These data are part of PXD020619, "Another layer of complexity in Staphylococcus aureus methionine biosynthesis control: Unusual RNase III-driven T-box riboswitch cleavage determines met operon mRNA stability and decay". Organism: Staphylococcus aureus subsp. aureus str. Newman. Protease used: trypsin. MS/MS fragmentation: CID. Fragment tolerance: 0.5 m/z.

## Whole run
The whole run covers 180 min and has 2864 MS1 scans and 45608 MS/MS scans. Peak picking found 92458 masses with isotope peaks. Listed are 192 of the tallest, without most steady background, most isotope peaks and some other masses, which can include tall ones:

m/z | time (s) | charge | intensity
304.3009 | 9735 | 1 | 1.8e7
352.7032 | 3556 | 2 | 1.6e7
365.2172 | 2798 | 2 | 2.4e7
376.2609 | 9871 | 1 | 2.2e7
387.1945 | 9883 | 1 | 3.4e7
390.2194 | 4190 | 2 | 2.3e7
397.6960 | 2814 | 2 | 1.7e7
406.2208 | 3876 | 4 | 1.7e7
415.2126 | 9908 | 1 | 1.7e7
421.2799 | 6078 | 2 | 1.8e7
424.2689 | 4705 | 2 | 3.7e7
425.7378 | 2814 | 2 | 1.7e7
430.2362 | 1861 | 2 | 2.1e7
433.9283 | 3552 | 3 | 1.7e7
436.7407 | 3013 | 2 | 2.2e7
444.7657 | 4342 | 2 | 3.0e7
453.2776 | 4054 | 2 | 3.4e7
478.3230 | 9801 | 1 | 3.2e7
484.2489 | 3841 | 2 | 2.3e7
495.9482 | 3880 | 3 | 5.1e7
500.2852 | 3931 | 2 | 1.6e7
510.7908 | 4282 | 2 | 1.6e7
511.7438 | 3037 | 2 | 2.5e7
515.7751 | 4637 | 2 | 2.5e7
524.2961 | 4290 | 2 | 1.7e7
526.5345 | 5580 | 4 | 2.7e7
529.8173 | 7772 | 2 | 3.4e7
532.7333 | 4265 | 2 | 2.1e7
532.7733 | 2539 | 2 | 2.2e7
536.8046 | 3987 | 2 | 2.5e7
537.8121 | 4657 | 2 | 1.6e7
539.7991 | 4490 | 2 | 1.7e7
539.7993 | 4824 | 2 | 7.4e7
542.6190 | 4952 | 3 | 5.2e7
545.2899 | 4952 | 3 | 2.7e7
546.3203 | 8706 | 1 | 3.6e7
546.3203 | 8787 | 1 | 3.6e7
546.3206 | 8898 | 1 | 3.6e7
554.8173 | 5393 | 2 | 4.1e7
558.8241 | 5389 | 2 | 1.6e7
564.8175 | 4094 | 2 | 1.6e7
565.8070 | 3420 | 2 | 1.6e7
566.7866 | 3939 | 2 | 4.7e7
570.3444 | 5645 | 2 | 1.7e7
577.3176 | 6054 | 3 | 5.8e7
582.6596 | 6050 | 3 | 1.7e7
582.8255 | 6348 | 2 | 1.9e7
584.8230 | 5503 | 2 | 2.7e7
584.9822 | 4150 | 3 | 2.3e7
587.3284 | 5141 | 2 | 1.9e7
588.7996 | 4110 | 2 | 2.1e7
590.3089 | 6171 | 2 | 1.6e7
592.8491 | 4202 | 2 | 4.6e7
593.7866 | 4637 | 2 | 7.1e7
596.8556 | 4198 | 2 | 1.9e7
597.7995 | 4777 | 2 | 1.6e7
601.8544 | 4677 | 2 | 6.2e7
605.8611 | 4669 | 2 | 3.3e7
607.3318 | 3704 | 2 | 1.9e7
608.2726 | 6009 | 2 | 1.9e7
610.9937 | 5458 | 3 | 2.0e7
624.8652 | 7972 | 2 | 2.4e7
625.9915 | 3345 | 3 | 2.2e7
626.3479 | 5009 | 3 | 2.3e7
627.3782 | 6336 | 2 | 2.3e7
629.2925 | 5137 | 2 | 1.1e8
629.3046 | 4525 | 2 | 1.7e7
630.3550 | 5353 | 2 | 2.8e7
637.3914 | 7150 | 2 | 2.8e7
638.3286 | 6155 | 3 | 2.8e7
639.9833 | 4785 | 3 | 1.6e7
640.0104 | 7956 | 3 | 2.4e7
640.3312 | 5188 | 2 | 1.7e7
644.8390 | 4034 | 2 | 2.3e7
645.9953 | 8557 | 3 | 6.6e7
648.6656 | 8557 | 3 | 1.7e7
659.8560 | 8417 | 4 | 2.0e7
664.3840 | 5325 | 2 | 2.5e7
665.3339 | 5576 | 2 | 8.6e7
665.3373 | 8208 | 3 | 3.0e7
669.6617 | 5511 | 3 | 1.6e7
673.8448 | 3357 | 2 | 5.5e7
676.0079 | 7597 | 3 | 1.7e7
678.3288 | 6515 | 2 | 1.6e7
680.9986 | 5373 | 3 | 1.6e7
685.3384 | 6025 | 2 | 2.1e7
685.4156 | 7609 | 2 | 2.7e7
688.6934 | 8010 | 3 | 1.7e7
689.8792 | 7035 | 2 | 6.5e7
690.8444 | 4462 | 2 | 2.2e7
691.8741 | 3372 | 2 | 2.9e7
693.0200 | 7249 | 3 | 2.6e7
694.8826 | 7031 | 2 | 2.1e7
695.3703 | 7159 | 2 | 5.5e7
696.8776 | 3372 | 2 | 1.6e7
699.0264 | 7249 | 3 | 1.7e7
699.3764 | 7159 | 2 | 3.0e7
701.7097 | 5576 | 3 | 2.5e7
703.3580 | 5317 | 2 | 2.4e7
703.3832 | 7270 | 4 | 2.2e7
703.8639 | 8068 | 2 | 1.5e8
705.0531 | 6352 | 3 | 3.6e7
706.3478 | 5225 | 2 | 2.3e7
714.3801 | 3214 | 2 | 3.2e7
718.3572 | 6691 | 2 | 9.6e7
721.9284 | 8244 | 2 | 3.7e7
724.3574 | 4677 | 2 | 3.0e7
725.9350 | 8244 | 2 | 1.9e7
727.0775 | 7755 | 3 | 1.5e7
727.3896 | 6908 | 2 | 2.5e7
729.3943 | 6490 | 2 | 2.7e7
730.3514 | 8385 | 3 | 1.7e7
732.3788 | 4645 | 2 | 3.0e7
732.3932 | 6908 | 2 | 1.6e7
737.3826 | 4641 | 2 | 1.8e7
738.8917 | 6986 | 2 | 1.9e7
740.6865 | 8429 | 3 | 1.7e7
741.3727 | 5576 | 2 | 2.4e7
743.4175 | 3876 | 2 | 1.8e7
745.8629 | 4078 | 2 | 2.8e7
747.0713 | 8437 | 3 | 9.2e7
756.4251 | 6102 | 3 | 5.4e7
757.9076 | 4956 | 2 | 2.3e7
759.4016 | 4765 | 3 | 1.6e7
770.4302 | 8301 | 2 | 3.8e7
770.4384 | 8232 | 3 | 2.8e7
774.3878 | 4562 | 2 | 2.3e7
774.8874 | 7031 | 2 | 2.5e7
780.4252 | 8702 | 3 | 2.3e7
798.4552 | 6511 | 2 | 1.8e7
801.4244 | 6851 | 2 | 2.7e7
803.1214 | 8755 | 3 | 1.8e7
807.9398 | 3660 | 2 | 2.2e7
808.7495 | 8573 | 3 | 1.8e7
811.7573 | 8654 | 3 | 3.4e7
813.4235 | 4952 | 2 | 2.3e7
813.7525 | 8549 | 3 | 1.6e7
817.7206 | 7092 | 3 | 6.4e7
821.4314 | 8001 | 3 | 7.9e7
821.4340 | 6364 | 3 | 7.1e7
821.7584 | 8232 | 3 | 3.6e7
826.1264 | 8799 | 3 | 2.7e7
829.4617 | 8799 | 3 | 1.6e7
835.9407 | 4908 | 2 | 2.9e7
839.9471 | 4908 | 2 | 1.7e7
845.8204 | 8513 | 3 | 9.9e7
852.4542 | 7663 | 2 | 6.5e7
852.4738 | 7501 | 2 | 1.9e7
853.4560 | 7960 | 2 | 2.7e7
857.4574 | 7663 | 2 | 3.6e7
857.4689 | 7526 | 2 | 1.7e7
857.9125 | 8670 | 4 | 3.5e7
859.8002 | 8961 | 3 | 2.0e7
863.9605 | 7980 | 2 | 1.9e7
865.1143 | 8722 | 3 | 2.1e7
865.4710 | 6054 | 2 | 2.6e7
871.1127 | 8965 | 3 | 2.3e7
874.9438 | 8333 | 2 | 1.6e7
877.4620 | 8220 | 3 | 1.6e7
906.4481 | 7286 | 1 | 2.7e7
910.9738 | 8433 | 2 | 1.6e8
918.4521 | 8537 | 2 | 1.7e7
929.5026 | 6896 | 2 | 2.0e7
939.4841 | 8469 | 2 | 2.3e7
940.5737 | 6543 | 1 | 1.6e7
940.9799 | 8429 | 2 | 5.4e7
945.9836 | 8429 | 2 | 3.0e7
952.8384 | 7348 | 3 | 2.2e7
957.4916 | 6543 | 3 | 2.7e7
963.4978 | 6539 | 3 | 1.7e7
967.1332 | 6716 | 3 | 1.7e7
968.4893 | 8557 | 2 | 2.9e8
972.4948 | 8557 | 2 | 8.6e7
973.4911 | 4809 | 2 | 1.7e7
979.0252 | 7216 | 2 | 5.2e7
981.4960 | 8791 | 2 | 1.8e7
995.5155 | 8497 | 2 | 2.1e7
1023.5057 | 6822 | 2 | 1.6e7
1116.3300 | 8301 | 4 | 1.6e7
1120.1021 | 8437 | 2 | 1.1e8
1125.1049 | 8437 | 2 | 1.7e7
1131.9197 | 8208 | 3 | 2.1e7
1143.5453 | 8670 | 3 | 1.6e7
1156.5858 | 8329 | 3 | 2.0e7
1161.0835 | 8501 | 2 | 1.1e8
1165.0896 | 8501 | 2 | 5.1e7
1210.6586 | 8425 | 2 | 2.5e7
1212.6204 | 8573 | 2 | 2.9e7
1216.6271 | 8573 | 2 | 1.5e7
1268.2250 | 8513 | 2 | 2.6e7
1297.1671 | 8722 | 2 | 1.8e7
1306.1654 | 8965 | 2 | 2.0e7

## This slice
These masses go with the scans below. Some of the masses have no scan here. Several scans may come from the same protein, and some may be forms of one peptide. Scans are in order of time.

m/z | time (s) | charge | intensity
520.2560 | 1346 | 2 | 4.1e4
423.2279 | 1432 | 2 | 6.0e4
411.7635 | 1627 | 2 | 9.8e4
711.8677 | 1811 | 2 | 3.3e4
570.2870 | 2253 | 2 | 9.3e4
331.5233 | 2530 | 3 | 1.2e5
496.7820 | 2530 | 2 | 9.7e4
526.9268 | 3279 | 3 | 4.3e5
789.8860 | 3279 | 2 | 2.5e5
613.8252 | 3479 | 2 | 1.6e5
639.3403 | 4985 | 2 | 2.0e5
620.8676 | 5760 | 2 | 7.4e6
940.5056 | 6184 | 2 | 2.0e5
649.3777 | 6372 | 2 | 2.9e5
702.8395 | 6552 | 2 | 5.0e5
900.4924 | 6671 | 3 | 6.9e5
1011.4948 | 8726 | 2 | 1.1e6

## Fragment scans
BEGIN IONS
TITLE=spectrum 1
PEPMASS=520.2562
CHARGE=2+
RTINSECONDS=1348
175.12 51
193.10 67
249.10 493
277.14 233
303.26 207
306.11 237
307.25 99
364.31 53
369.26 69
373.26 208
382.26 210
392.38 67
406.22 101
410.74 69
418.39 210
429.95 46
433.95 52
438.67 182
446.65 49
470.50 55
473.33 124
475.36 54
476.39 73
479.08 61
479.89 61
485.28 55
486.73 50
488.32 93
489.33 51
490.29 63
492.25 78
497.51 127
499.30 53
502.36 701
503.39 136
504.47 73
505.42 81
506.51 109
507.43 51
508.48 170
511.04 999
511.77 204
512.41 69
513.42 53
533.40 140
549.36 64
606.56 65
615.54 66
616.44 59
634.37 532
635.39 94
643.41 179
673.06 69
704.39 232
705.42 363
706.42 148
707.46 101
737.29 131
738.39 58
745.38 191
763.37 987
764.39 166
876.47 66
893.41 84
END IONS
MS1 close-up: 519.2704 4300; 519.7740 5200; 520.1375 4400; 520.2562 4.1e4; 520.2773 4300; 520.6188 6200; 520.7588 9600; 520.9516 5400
Assigned peaks:
a2: 249.10
b2: 277.14
y2: 303.26
y6 2+: 382.26
b3: 406.22
y3: 418.39
precursor-H2O 2+: 511.04
y4: 533.40
y5: 634.37
y5 M+1: 635.39
b6: 737.29
b6 M+1: 738.39
y6-H2O: 745.38
y6: 763.37
y6 M+1: 764.39
b7: 893.41
Candidate: YLETDDRK [confident]

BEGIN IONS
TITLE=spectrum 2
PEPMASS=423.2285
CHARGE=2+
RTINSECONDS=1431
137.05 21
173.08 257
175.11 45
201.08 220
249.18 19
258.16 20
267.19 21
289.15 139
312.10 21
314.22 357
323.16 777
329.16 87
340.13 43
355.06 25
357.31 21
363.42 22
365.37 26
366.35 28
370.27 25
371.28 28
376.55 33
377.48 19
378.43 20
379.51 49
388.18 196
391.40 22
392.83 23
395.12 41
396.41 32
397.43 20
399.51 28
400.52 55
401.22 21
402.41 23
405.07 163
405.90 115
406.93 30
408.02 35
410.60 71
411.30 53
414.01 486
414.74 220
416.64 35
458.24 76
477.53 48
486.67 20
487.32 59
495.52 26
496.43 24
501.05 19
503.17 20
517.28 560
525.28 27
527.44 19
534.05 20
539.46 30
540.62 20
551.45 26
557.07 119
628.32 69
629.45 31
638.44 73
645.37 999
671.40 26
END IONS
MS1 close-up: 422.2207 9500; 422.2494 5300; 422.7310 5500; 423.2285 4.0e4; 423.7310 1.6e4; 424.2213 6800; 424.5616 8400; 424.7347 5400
Assigned peaks:
a2: 173.08
y1: 175.11
b2: 201.08
y2: 289.15
b3-NH3: 312.10
y5-H2O 2+: 314.22
y5 2+: 323.16
b3: 329.16
y3: 388.18
precursor-H2O 2+: 414.01
b4: 458.24
y4: 517.28
y5-NH3: 628.32
y5-NH3 M+1: 629.45
y5: 645.37
b6: 671.40
Candidate: SLQEVNR [tentative]; SIQEVNR [tentative]

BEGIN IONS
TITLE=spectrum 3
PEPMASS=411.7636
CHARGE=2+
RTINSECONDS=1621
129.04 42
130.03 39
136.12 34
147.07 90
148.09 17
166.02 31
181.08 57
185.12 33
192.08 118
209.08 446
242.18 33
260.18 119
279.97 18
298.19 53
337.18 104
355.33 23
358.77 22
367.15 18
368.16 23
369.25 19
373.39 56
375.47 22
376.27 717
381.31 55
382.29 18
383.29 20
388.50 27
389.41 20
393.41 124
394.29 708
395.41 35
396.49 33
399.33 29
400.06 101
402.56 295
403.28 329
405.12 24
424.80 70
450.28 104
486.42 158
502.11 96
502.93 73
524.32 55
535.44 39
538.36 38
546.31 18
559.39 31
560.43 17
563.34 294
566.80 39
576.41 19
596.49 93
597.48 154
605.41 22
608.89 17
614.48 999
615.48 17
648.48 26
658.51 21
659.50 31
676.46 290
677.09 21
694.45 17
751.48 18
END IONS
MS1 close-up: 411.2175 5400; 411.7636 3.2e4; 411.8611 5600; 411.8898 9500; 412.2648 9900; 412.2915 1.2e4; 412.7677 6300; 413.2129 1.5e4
Assigned peaks:
y1-H2O: 129.04
y1: 147.07
a2: 181.08
b2-NH3: 192.08
b2: 209.08
y2-H2O: 242.18
y2: 260.18
b3: 337.18
y3-H2O: 355.33
y3: 373.39
y6 2+: 376.27
precursor-H2O 2+: 402.56
b4: 450.28
y4: 486.42
b5: 563.34
y5-NH3: 597.48
y5: 614.48
y5 M+1: 615.48
a6: 648.48
b6-H2O: 658.51
b6-NH3: 659.50
b6: 676.46
Candidate: AHQLIIK [confident]

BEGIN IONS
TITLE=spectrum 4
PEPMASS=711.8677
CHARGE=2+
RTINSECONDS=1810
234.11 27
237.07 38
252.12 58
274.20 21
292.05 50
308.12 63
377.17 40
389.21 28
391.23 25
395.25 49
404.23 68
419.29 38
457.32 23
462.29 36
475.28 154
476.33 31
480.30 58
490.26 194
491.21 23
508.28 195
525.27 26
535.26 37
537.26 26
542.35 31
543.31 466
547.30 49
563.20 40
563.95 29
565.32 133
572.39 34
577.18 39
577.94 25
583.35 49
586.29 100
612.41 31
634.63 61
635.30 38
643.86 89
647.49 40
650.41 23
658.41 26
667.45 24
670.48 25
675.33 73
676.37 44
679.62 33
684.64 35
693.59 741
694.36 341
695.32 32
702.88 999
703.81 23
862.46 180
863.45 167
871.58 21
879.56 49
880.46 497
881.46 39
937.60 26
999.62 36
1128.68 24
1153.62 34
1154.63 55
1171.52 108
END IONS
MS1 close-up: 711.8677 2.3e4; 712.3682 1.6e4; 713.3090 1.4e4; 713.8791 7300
Assigned peaks: no ion series assigned
Candidate: none found

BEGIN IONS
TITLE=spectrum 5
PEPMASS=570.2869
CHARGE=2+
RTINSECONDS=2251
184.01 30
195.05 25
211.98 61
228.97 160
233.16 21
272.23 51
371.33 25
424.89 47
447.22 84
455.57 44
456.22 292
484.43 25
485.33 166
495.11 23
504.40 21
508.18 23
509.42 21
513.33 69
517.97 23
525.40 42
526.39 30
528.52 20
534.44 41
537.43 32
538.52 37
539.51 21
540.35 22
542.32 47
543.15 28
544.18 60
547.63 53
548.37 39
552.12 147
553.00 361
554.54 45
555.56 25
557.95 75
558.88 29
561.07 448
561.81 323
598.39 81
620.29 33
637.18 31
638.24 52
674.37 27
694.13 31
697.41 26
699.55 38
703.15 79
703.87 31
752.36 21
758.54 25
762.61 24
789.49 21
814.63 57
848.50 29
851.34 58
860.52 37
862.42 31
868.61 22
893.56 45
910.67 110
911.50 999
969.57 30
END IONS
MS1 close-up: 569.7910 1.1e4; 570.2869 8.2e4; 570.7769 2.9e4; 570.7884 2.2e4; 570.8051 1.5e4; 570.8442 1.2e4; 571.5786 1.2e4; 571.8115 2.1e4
Assigned peaks:
b2: 228.97
y2: 272.23
y3: 371.33
y8-H2O 2+: 447.22
y8 2+: 456.22
y4: 485.33
b5: 542.32
precursor-H2O 2+: 561.07
y5: 598.39
b6-NH3: 638.24
y6: 699.55
b7-NH3: 752.36
b8: 868.61
y8-H2O: 893.56
y8: 911.50
Candidate: NNPDTLNVSR(+10) [confident]

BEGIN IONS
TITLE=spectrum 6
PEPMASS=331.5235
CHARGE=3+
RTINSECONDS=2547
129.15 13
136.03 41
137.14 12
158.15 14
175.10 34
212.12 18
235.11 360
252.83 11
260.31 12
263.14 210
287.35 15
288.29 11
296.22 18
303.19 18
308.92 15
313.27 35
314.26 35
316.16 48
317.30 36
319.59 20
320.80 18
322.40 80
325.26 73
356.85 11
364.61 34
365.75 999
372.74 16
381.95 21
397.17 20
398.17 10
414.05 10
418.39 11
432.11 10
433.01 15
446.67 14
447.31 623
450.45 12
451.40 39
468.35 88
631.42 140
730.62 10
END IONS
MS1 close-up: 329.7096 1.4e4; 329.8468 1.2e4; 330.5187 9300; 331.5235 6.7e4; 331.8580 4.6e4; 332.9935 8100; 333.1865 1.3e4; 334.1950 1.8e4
Assigned peaks:
imm(Y): 136.03
a2 or y4 2+: 235.11
b2 or b4 2+: 263.14
y5 2+: 316.16
y6 2+: 365.75
y3: 397.17
y7 2+: 447.31
y4: 468.35
y5: 631.42
Candidate: VYVYAHLK [confident]

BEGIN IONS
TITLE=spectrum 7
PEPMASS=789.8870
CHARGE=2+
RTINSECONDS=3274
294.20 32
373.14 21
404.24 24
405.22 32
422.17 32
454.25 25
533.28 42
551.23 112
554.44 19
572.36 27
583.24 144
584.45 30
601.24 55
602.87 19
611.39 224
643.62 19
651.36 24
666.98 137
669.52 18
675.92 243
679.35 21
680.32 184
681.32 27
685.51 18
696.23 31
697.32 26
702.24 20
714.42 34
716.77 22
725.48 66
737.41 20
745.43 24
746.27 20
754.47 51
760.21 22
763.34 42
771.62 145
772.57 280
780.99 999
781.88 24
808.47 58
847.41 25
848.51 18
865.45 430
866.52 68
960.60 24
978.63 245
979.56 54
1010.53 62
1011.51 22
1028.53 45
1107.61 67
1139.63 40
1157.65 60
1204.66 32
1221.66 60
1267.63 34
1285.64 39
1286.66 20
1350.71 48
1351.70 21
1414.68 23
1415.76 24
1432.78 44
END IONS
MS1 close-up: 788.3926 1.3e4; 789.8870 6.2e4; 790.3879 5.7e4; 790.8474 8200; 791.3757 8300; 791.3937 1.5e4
Assigned peaks:
y2: 294.20
y3-H2O: 404.24
y3-NH3: 405.22
y3: 422.17
b4-H2O: 454.25
y4-H2O: 533.28
y4: 551.23
b5-H2O: 583.24
b5: 601.24
y10 2+: 611.39
y11-H2O 2+: 666.98
y11 2+: 675.92
y5: 680.32
y5 M+1: 681.32
b6: 714.42
y12 2+: 725.48
b7-NH3: 754.47
precursor-H2O 2+: 780.99
y6: 808.47
y7-H2O: 847.41
y7: 865.45
y7 M+1: 866.52
y8-H2O: 960.60
y8: 978.63
y8 M+1: 979.56
b9-H2O: 1010.53
b9: 1028.53
y9: 1107.61
b10-H2O: 1139.63
b10: 1157.65
y10-NH3: 1204.66
y10: 1221.66
b11-H2O: 1267.63
b11: 1285.64
b11 M+1: 1286.66
y11: 1350.71
y11 M+1: 1351.70
b12-H2O: 1414.68
b12-NH3: 1415.76
Candidate: EVENELGKEEQFK [confident]

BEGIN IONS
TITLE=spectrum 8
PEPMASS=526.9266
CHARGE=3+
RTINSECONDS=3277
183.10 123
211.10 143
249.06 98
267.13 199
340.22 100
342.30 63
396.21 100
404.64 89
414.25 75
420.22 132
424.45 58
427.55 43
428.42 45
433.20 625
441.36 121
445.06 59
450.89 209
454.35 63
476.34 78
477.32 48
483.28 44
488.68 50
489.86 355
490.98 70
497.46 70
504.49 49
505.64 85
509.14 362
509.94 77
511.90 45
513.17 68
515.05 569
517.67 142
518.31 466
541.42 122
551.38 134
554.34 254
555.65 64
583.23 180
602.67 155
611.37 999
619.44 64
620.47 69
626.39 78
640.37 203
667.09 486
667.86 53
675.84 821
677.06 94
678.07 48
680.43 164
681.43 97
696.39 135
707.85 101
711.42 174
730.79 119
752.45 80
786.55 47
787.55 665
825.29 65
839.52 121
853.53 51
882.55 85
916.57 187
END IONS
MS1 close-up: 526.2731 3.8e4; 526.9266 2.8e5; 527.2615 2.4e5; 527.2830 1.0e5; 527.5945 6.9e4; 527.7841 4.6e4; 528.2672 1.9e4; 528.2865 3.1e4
The same neutral mass as scan 7, in a different charge state and at about the same time. Shared peaks include scan 7's y4, y5, y10 2+ and y11 2+.
Assigned peaks:
b2-H2O: 211.10
b3-H2O: 340.22
y6 2+: 404.64
y7 2+: 433.20
b8-H2O 2+: 441.36
y8 2+: 489.86
b9 2+: 515.05
y4: 551.38
y9 2+: 554.34
b5-H2O: 583.23
y10 2+: 611.37
y11 2+: 675.84
y5: 680.43
b6-H2O: 696.39
b12-H2O 2+: 707.85
Candidate: EVENELGKEEQFK [confident]

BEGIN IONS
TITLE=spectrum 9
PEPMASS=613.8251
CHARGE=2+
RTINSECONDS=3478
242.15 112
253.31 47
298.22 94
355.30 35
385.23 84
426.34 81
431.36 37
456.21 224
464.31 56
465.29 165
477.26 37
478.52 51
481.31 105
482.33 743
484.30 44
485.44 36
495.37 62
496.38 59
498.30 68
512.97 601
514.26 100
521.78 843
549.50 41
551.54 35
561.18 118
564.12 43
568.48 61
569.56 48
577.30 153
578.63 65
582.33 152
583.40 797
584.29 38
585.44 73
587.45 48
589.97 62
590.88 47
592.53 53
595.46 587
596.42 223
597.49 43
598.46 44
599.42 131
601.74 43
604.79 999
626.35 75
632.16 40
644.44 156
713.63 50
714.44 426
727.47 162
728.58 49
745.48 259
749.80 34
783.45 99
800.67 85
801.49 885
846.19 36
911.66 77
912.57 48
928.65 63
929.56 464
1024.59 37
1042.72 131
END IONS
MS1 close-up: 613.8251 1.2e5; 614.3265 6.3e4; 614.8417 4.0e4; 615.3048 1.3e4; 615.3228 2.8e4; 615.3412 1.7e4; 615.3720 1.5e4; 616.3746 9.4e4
Assigned peaks:
b3: 298.22
y3: 385.23
b4: 426.34
y4-H2O: 464.31
y4-NH3 or y8 2+: 465.29
y4: 482.33
b5-H2O: 495.37
y9-H2O 2+: 512.97
y9 2+: 521.78
y5: 583.40
y5 M+1: 584.29
precursor-H2O 2+: 604.79
b6-H2O: 626.35
b6: 644.44
y6: 714.44
b7-H2O: 727.47
b7: 745.48
y7-H2O: 783.45
y7: 801.49
y8: 929.56
y9 or b10: 1042.72
Candidate: AIIQSMTPAER(+10) [confident]

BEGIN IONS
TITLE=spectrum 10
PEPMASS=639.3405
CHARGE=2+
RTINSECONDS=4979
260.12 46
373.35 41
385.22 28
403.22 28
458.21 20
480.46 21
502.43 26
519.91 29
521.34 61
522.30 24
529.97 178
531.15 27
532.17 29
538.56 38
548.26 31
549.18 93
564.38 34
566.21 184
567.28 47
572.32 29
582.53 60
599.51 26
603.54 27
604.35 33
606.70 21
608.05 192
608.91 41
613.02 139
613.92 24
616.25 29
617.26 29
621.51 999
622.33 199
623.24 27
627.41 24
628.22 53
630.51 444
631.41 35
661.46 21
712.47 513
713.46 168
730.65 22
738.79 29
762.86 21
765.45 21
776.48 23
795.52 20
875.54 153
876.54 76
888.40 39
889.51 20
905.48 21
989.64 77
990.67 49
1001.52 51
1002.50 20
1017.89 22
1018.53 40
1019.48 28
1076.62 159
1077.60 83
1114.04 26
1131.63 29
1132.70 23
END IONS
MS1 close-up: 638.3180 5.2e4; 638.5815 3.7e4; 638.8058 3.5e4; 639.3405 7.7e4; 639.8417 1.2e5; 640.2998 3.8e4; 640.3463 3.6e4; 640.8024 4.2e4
Assigned peaks:
y2: 260.12
y3: 373.35
b4-H2O: 385.22
b4: 403.22
y4: 502.43
y9-H2O 2+: 529.97
b5-H2O: 548.26
b5-NH3: 549.18
b5: 566.21
b5 M+1: 567.28
precursor-H2O 2+: 630.51
y6: 712.47
y6 M+1: 713.46
b7: 776.48
y7: 875.54
y7 M+1: 876.54
b8-NH3: 888.40
b8-NH3 M+1: 889.51
b8: 905.48
y8: 989.64
y8 M+1: 990.67
b9-NH3: 1001.52
b9-NH3 M+1: 1002.50
b9: 1018.53
b9 M+1: 1019.48
y9: 1076.62
y9 M+1: 1077.60
b10: 1131.63
b10 M+1: 1132.70
Candidate: (cam)-GSSNYPIEILK [leaning]

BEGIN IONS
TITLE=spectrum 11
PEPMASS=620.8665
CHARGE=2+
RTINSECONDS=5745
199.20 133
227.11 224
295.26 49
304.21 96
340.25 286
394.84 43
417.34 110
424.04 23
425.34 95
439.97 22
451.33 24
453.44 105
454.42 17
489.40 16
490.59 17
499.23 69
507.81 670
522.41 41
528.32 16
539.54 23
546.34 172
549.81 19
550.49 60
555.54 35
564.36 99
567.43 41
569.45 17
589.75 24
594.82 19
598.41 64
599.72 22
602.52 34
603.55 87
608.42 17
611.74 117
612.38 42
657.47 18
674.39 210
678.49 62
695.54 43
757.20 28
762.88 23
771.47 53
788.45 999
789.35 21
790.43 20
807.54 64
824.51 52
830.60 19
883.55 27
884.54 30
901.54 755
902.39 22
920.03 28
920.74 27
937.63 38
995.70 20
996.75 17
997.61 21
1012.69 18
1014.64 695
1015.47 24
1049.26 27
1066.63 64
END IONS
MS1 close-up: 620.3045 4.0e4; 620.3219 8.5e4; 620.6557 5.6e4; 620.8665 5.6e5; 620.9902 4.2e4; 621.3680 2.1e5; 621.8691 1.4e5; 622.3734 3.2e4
Assigned peaks:
a2: 199.20
b2: 227.11
y2: 304.21
b3: 340.25
y6 2+: 394.84
y3: 417.34
a4: 425.34
y7 2+: 451.33
b4: 453.44
b4 M+1: 454.42
y8 2+: 507.81
y4: 546.34
b5-NH3: 550.49
y9 2+: 564.36
b5: 567.43
precursor-H2O 2+: 611.74
y5: 674.39
b6-NH3: 678.49
b6: 695.54
y6-NH3: 771.47
y6: 788.45
y6 M+1: 789.35
b7-NH3: 807.54
b7: 824.51
y7-H2O: 883.55
y7-NH3: 884.54
y7: 901.54
y7 M+1: 902.39
b8: 937.63
y8-NH3: 997.61
y8: 1014.64
y8 M+1: 1015.47
b9: 1066.63
Candidate: LLLLNQELER [confident]

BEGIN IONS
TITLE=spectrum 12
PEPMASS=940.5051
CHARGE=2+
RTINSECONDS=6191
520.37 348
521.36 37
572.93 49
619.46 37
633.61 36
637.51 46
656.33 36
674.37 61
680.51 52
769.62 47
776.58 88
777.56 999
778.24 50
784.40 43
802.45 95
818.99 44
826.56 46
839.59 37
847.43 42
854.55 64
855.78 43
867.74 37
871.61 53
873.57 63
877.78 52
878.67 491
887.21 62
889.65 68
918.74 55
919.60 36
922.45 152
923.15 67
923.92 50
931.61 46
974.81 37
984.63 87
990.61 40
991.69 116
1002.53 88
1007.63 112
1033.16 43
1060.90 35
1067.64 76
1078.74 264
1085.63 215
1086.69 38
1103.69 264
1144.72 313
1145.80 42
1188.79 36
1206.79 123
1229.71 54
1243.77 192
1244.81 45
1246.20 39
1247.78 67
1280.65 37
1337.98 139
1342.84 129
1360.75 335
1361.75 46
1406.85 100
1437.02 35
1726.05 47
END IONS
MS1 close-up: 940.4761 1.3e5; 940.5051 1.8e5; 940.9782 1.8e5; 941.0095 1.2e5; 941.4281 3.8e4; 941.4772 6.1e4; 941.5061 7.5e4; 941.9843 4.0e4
Assigned peaks:
b7-H2O: 656.33
b7: 674.37
y6: 680.51
y14 2+: 776.58
y7: 777.56
b8-H2O: 784.40
b8: 802.45
b9-H2O: 871.61
y8: 878.67
b9: 889.65
precursor-H2O 2+: 931.61
b10-H2O: 984.63
y9: 991.69
b10: 1002.53
y10: 1078.74
b11-H2O: 1085.63
b11: 1103.69
y11-H2O: 1188.79
y11: 1206.79
a13: 1229.71
y12: 1337.98
y13: 1437.02
b17: 1726.05
Candidate: ALGSDVMQSLTPGQQVIK(+8) [confident]

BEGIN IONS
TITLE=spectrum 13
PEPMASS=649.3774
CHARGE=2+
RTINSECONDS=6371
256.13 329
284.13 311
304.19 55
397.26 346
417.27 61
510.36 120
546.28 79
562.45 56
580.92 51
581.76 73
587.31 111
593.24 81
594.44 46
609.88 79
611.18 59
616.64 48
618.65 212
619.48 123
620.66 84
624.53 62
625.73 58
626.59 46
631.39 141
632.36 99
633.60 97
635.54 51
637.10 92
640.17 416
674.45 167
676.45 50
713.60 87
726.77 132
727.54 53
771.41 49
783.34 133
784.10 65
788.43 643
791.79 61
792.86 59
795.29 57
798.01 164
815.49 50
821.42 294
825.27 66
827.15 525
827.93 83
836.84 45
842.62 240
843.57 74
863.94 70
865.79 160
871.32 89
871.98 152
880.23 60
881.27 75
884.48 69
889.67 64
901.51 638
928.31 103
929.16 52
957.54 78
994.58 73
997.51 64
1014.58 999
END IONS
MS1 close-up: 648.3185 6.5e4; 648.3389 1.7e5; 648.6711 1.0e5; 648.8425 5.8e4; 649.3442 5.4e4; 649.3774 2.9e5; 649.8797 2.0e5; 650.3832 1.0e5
Compared with scan 11, the neutral mass is about 57.02 Da heavier. Shared peaks include that scan's y2, y3, y4, y5, y6, y7 and y8. Shifted by that mass: scan 11's b2 to 284.13, b3 to 397.26, b4 to 510.36, b5 to 624.53, b8 to 994.58.
Assigned peaks:
a2: 256.13
b2: 284.13
y2: 304.19
b3: 397.26
y3: 417.27
b4: 510.36
y4: 546.28
b5: 624.53
precursor-H2O 2+: 640.17
y5: 674.45
y6-NH3: 771.41
y6: 788.43
y7-NH3: 884.48
y7: 901.51
b8: 994.58
y8-NH3: 997.51
y8: 1014.58
Candidate: (cam)-LLLLNQELER [leaning]

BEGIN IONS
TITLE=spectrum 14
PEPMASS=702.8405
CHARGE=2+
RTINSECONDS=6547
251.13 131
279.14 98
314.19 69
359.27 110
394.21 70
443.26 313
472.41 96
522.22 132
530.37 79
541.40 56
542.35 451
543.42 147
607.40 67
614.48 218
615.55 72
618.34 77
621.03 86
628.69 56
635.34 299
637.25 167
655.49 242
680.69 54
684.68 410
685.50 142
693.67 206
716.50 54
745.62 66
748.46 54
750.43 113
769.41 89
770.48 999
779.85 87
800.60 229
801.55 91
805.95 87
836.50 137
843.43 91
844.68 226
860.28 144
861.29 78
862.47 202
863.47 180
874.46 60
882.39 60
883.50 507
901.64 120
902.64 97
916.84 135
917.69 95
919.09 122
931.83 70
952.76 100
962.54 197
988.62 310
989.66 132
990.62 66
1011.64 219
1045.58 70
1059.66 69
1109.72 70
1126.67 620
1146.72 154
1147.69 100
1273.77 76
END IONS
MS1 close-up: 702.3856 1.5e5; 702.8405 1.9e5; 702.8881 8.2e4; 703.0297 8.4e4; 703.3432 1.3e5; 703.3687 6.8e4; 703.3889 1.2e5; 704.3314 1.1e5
Assigned peaks:
a2: 251.13
b2: 279.14
y2: 314.19
b3: 394.21
y3: 443.26
b4: 522.22
y4: 542.35
y4 M+1: 543.42
a5: 607.40
b5-NH3: 618.34
b5: 635.34
y5: 655.49
b6: 750.43
y6: 770.48
b7: 863.47
y7: 883.50
b8: 962.54
y8: 1011.64
y9-NH3: 1109.72
y9: 1126.67
y10: 1273.77
Candidate: MFDQLDIVEER(+10) [confident]

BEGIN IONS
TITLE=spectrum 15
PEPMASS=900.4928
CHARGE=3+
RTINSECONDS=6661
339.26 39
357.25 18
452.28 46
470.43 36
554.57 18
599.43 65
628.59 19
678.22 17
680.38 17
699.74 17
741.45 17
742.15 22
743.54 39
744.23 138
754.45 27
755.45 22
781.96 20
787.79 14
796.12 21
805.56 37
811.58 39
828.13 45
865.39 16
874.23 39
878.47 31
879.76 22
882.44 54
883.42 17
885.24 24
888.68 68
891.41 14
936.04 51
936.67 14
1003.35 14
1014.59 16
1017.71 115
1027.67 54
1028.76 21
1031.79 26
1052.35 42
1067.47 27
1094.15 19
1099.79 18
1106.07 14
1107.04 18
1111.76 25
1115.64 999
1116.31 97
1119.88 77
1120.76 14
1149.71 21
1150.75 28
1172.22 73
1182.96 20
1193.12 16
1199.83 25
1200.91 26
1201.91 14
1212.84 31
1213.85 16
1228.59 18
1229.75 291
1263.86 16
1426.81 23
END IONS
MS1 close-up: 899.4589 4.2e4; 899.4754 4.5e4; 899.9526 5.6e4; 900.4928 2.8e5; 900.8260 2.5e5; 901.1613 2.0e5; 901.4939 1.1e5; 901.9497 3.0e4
Assigned peaks:
b4: 470.43
y13 2+: 742.15
y20 3+: 744.23
b7-H2O: 811.58
y15 2+: 828.13
y18 2+: 1017.71
b9-H2O: 1027.67
b9-H2O M+1: 1028.76
y19 2+: 1067.47
y20 2+: 1115.64
y10: 1119.88
y10 M+1: 1120.76
b11-H2O: 1199.83
y22 2+: 1229.75
b13-H2O: 1426.81
Candidate: QIDIPVYSEGDQVK(+8)PQQIVTNALK(+8) [confident]

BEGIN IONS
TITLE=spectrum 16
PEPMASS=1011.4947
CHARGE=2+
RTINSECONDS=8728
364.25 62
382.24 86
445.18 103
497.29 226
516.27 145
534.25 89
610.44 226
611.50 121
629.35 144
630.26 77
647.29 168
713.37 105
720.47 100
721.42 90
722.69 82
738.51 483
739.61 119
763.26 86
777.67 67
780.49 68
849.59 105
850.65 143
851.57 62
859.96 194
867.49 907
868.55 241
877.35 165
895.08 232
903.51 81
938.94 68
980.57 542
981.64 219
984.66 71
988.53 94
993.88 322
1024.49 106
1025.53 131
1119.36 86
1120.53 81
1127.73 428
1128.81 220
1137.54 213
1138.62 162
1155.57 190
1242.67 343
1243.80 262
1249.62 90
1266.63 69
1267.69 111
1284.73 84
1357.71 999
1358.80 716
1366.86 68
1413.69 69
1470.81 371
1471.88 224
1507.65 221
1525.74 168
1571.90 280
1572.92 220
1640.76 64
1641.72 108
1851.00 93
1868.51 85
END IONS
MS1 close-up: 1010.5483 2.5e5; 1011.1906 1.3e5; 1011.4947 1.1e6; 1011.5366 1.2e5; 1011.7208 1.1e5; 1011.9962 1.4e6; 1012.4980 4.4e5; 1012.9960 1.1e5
Assigned peaks:
y3-H2O: 364.25
y3: 382.24
y4: 497.29
b5-H2O: 534.25
y5: 610.44
b6-H2O: 647.29
y6-H2O: 720.47
y6: 738.51
y6 M+1: 739.61
y13-H2O 2+: 777.67
b7: 780.49
y14 2+: 859.96
y7: 867.49
y7 M+1: 868.55
b8-H2O: 877.35
y15 2+: 903.51
y8: 980.57
y8 M+1: 981.64
b9-H2O: 1024.49
y9: 1127.73
y9 M+1: 1128.81
b10-H2O: 1137.54
b10-H2O M+1: 1138.62
b10: 1155.57
y10: 1242.67
y10 M+1: 1243.80
b11-H2O: 1266.63
b11: 1284.73
y11: 1357.71
y11 M+1: 1358.80
y12: 1470.81
y12 M+1: 1471.88
b13-H2O: 1507.65
b13: 1525.74
y13: 1571.90
y13 M+1: 1572.92
b14: 1640.76
Candidate: ESSFTLDDFLEQLDQVK(+8) [confident]

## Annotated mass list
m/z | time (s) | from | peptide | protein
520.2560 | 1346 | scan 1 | YLETDDRK | Oligopeptidase F (A0A0H3KBV6)
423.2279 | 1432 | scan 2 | SLQEVNR (I or L uncertain) | ffh
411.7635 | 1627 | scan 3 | AHQLIIK | Oligopeptidase F (A0A0H3KBV6)
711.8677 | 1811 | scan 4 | no label | -
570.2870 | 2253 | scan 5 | NNPDTLNVSR(+10) | ffh
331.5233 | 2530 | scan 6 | VYVYAHLK | Oligopeptidase F (A0A0H3KBV6)
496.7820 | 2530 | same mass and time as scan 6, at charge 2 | VYVYAHLK | Oligopeptidase F (A0A0H3KBV6)
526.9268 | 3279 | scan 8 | EVENELGKEEQFK | Oligopeptidase F (A0A0H3KBV6)
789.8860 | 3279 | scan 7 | EVENELGKEEQFK | Oligopeptidase F (A0A0H3KBV6)
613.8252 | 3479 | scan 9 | AIIQSMTPAER(+10) | ffh
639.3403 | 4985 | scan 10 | (cam)-GSSNYPIEILK (uncertain) | Oligopeptidase F (A0A0H3KBV6), if the peptide is right
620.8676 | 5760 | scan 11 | LLLLNQELER | Oligopeptidase F (A0A0H3KBV6)
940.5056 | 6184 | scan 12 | ALGSDVMQSLTPGQQVIK(+8) | ffh
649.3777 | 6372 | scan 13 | (cam)-LLLLNQELER (uncertain) | Oligopeptidase F (A0A0H3KBV6), if the peptide is right
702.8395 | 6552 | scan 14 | MFDQLDIVEER(+10) | prfA
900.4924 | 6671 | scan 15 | QIDIPVYSEGDQVK(+8)PQQIVTNALK(+8) | ffh
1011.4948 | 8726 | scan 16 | ESSFTLDDFLEQLDQVK(+8) | ffh

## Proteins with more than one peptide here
- Scans 1, 3, 6, 7, 8 and 11: 5 peptides of Oligopeptidase F (NWMN_0870, A0A0H3KBV6). These scans cover residues 37-49, 76-83, 100-106, 207-214 and 444-453 of its 602 residues. Scans 10 and 13 may belong here too.
- Scans 2, 5, 9, 12, 15 and 16: 6 peptides of Signal recognition particle protein (ffh, A0A0H3K7R7). These scans cover residues 60-77, 155-178, 326-342, 378-398 and 409-415 of its 455 residues.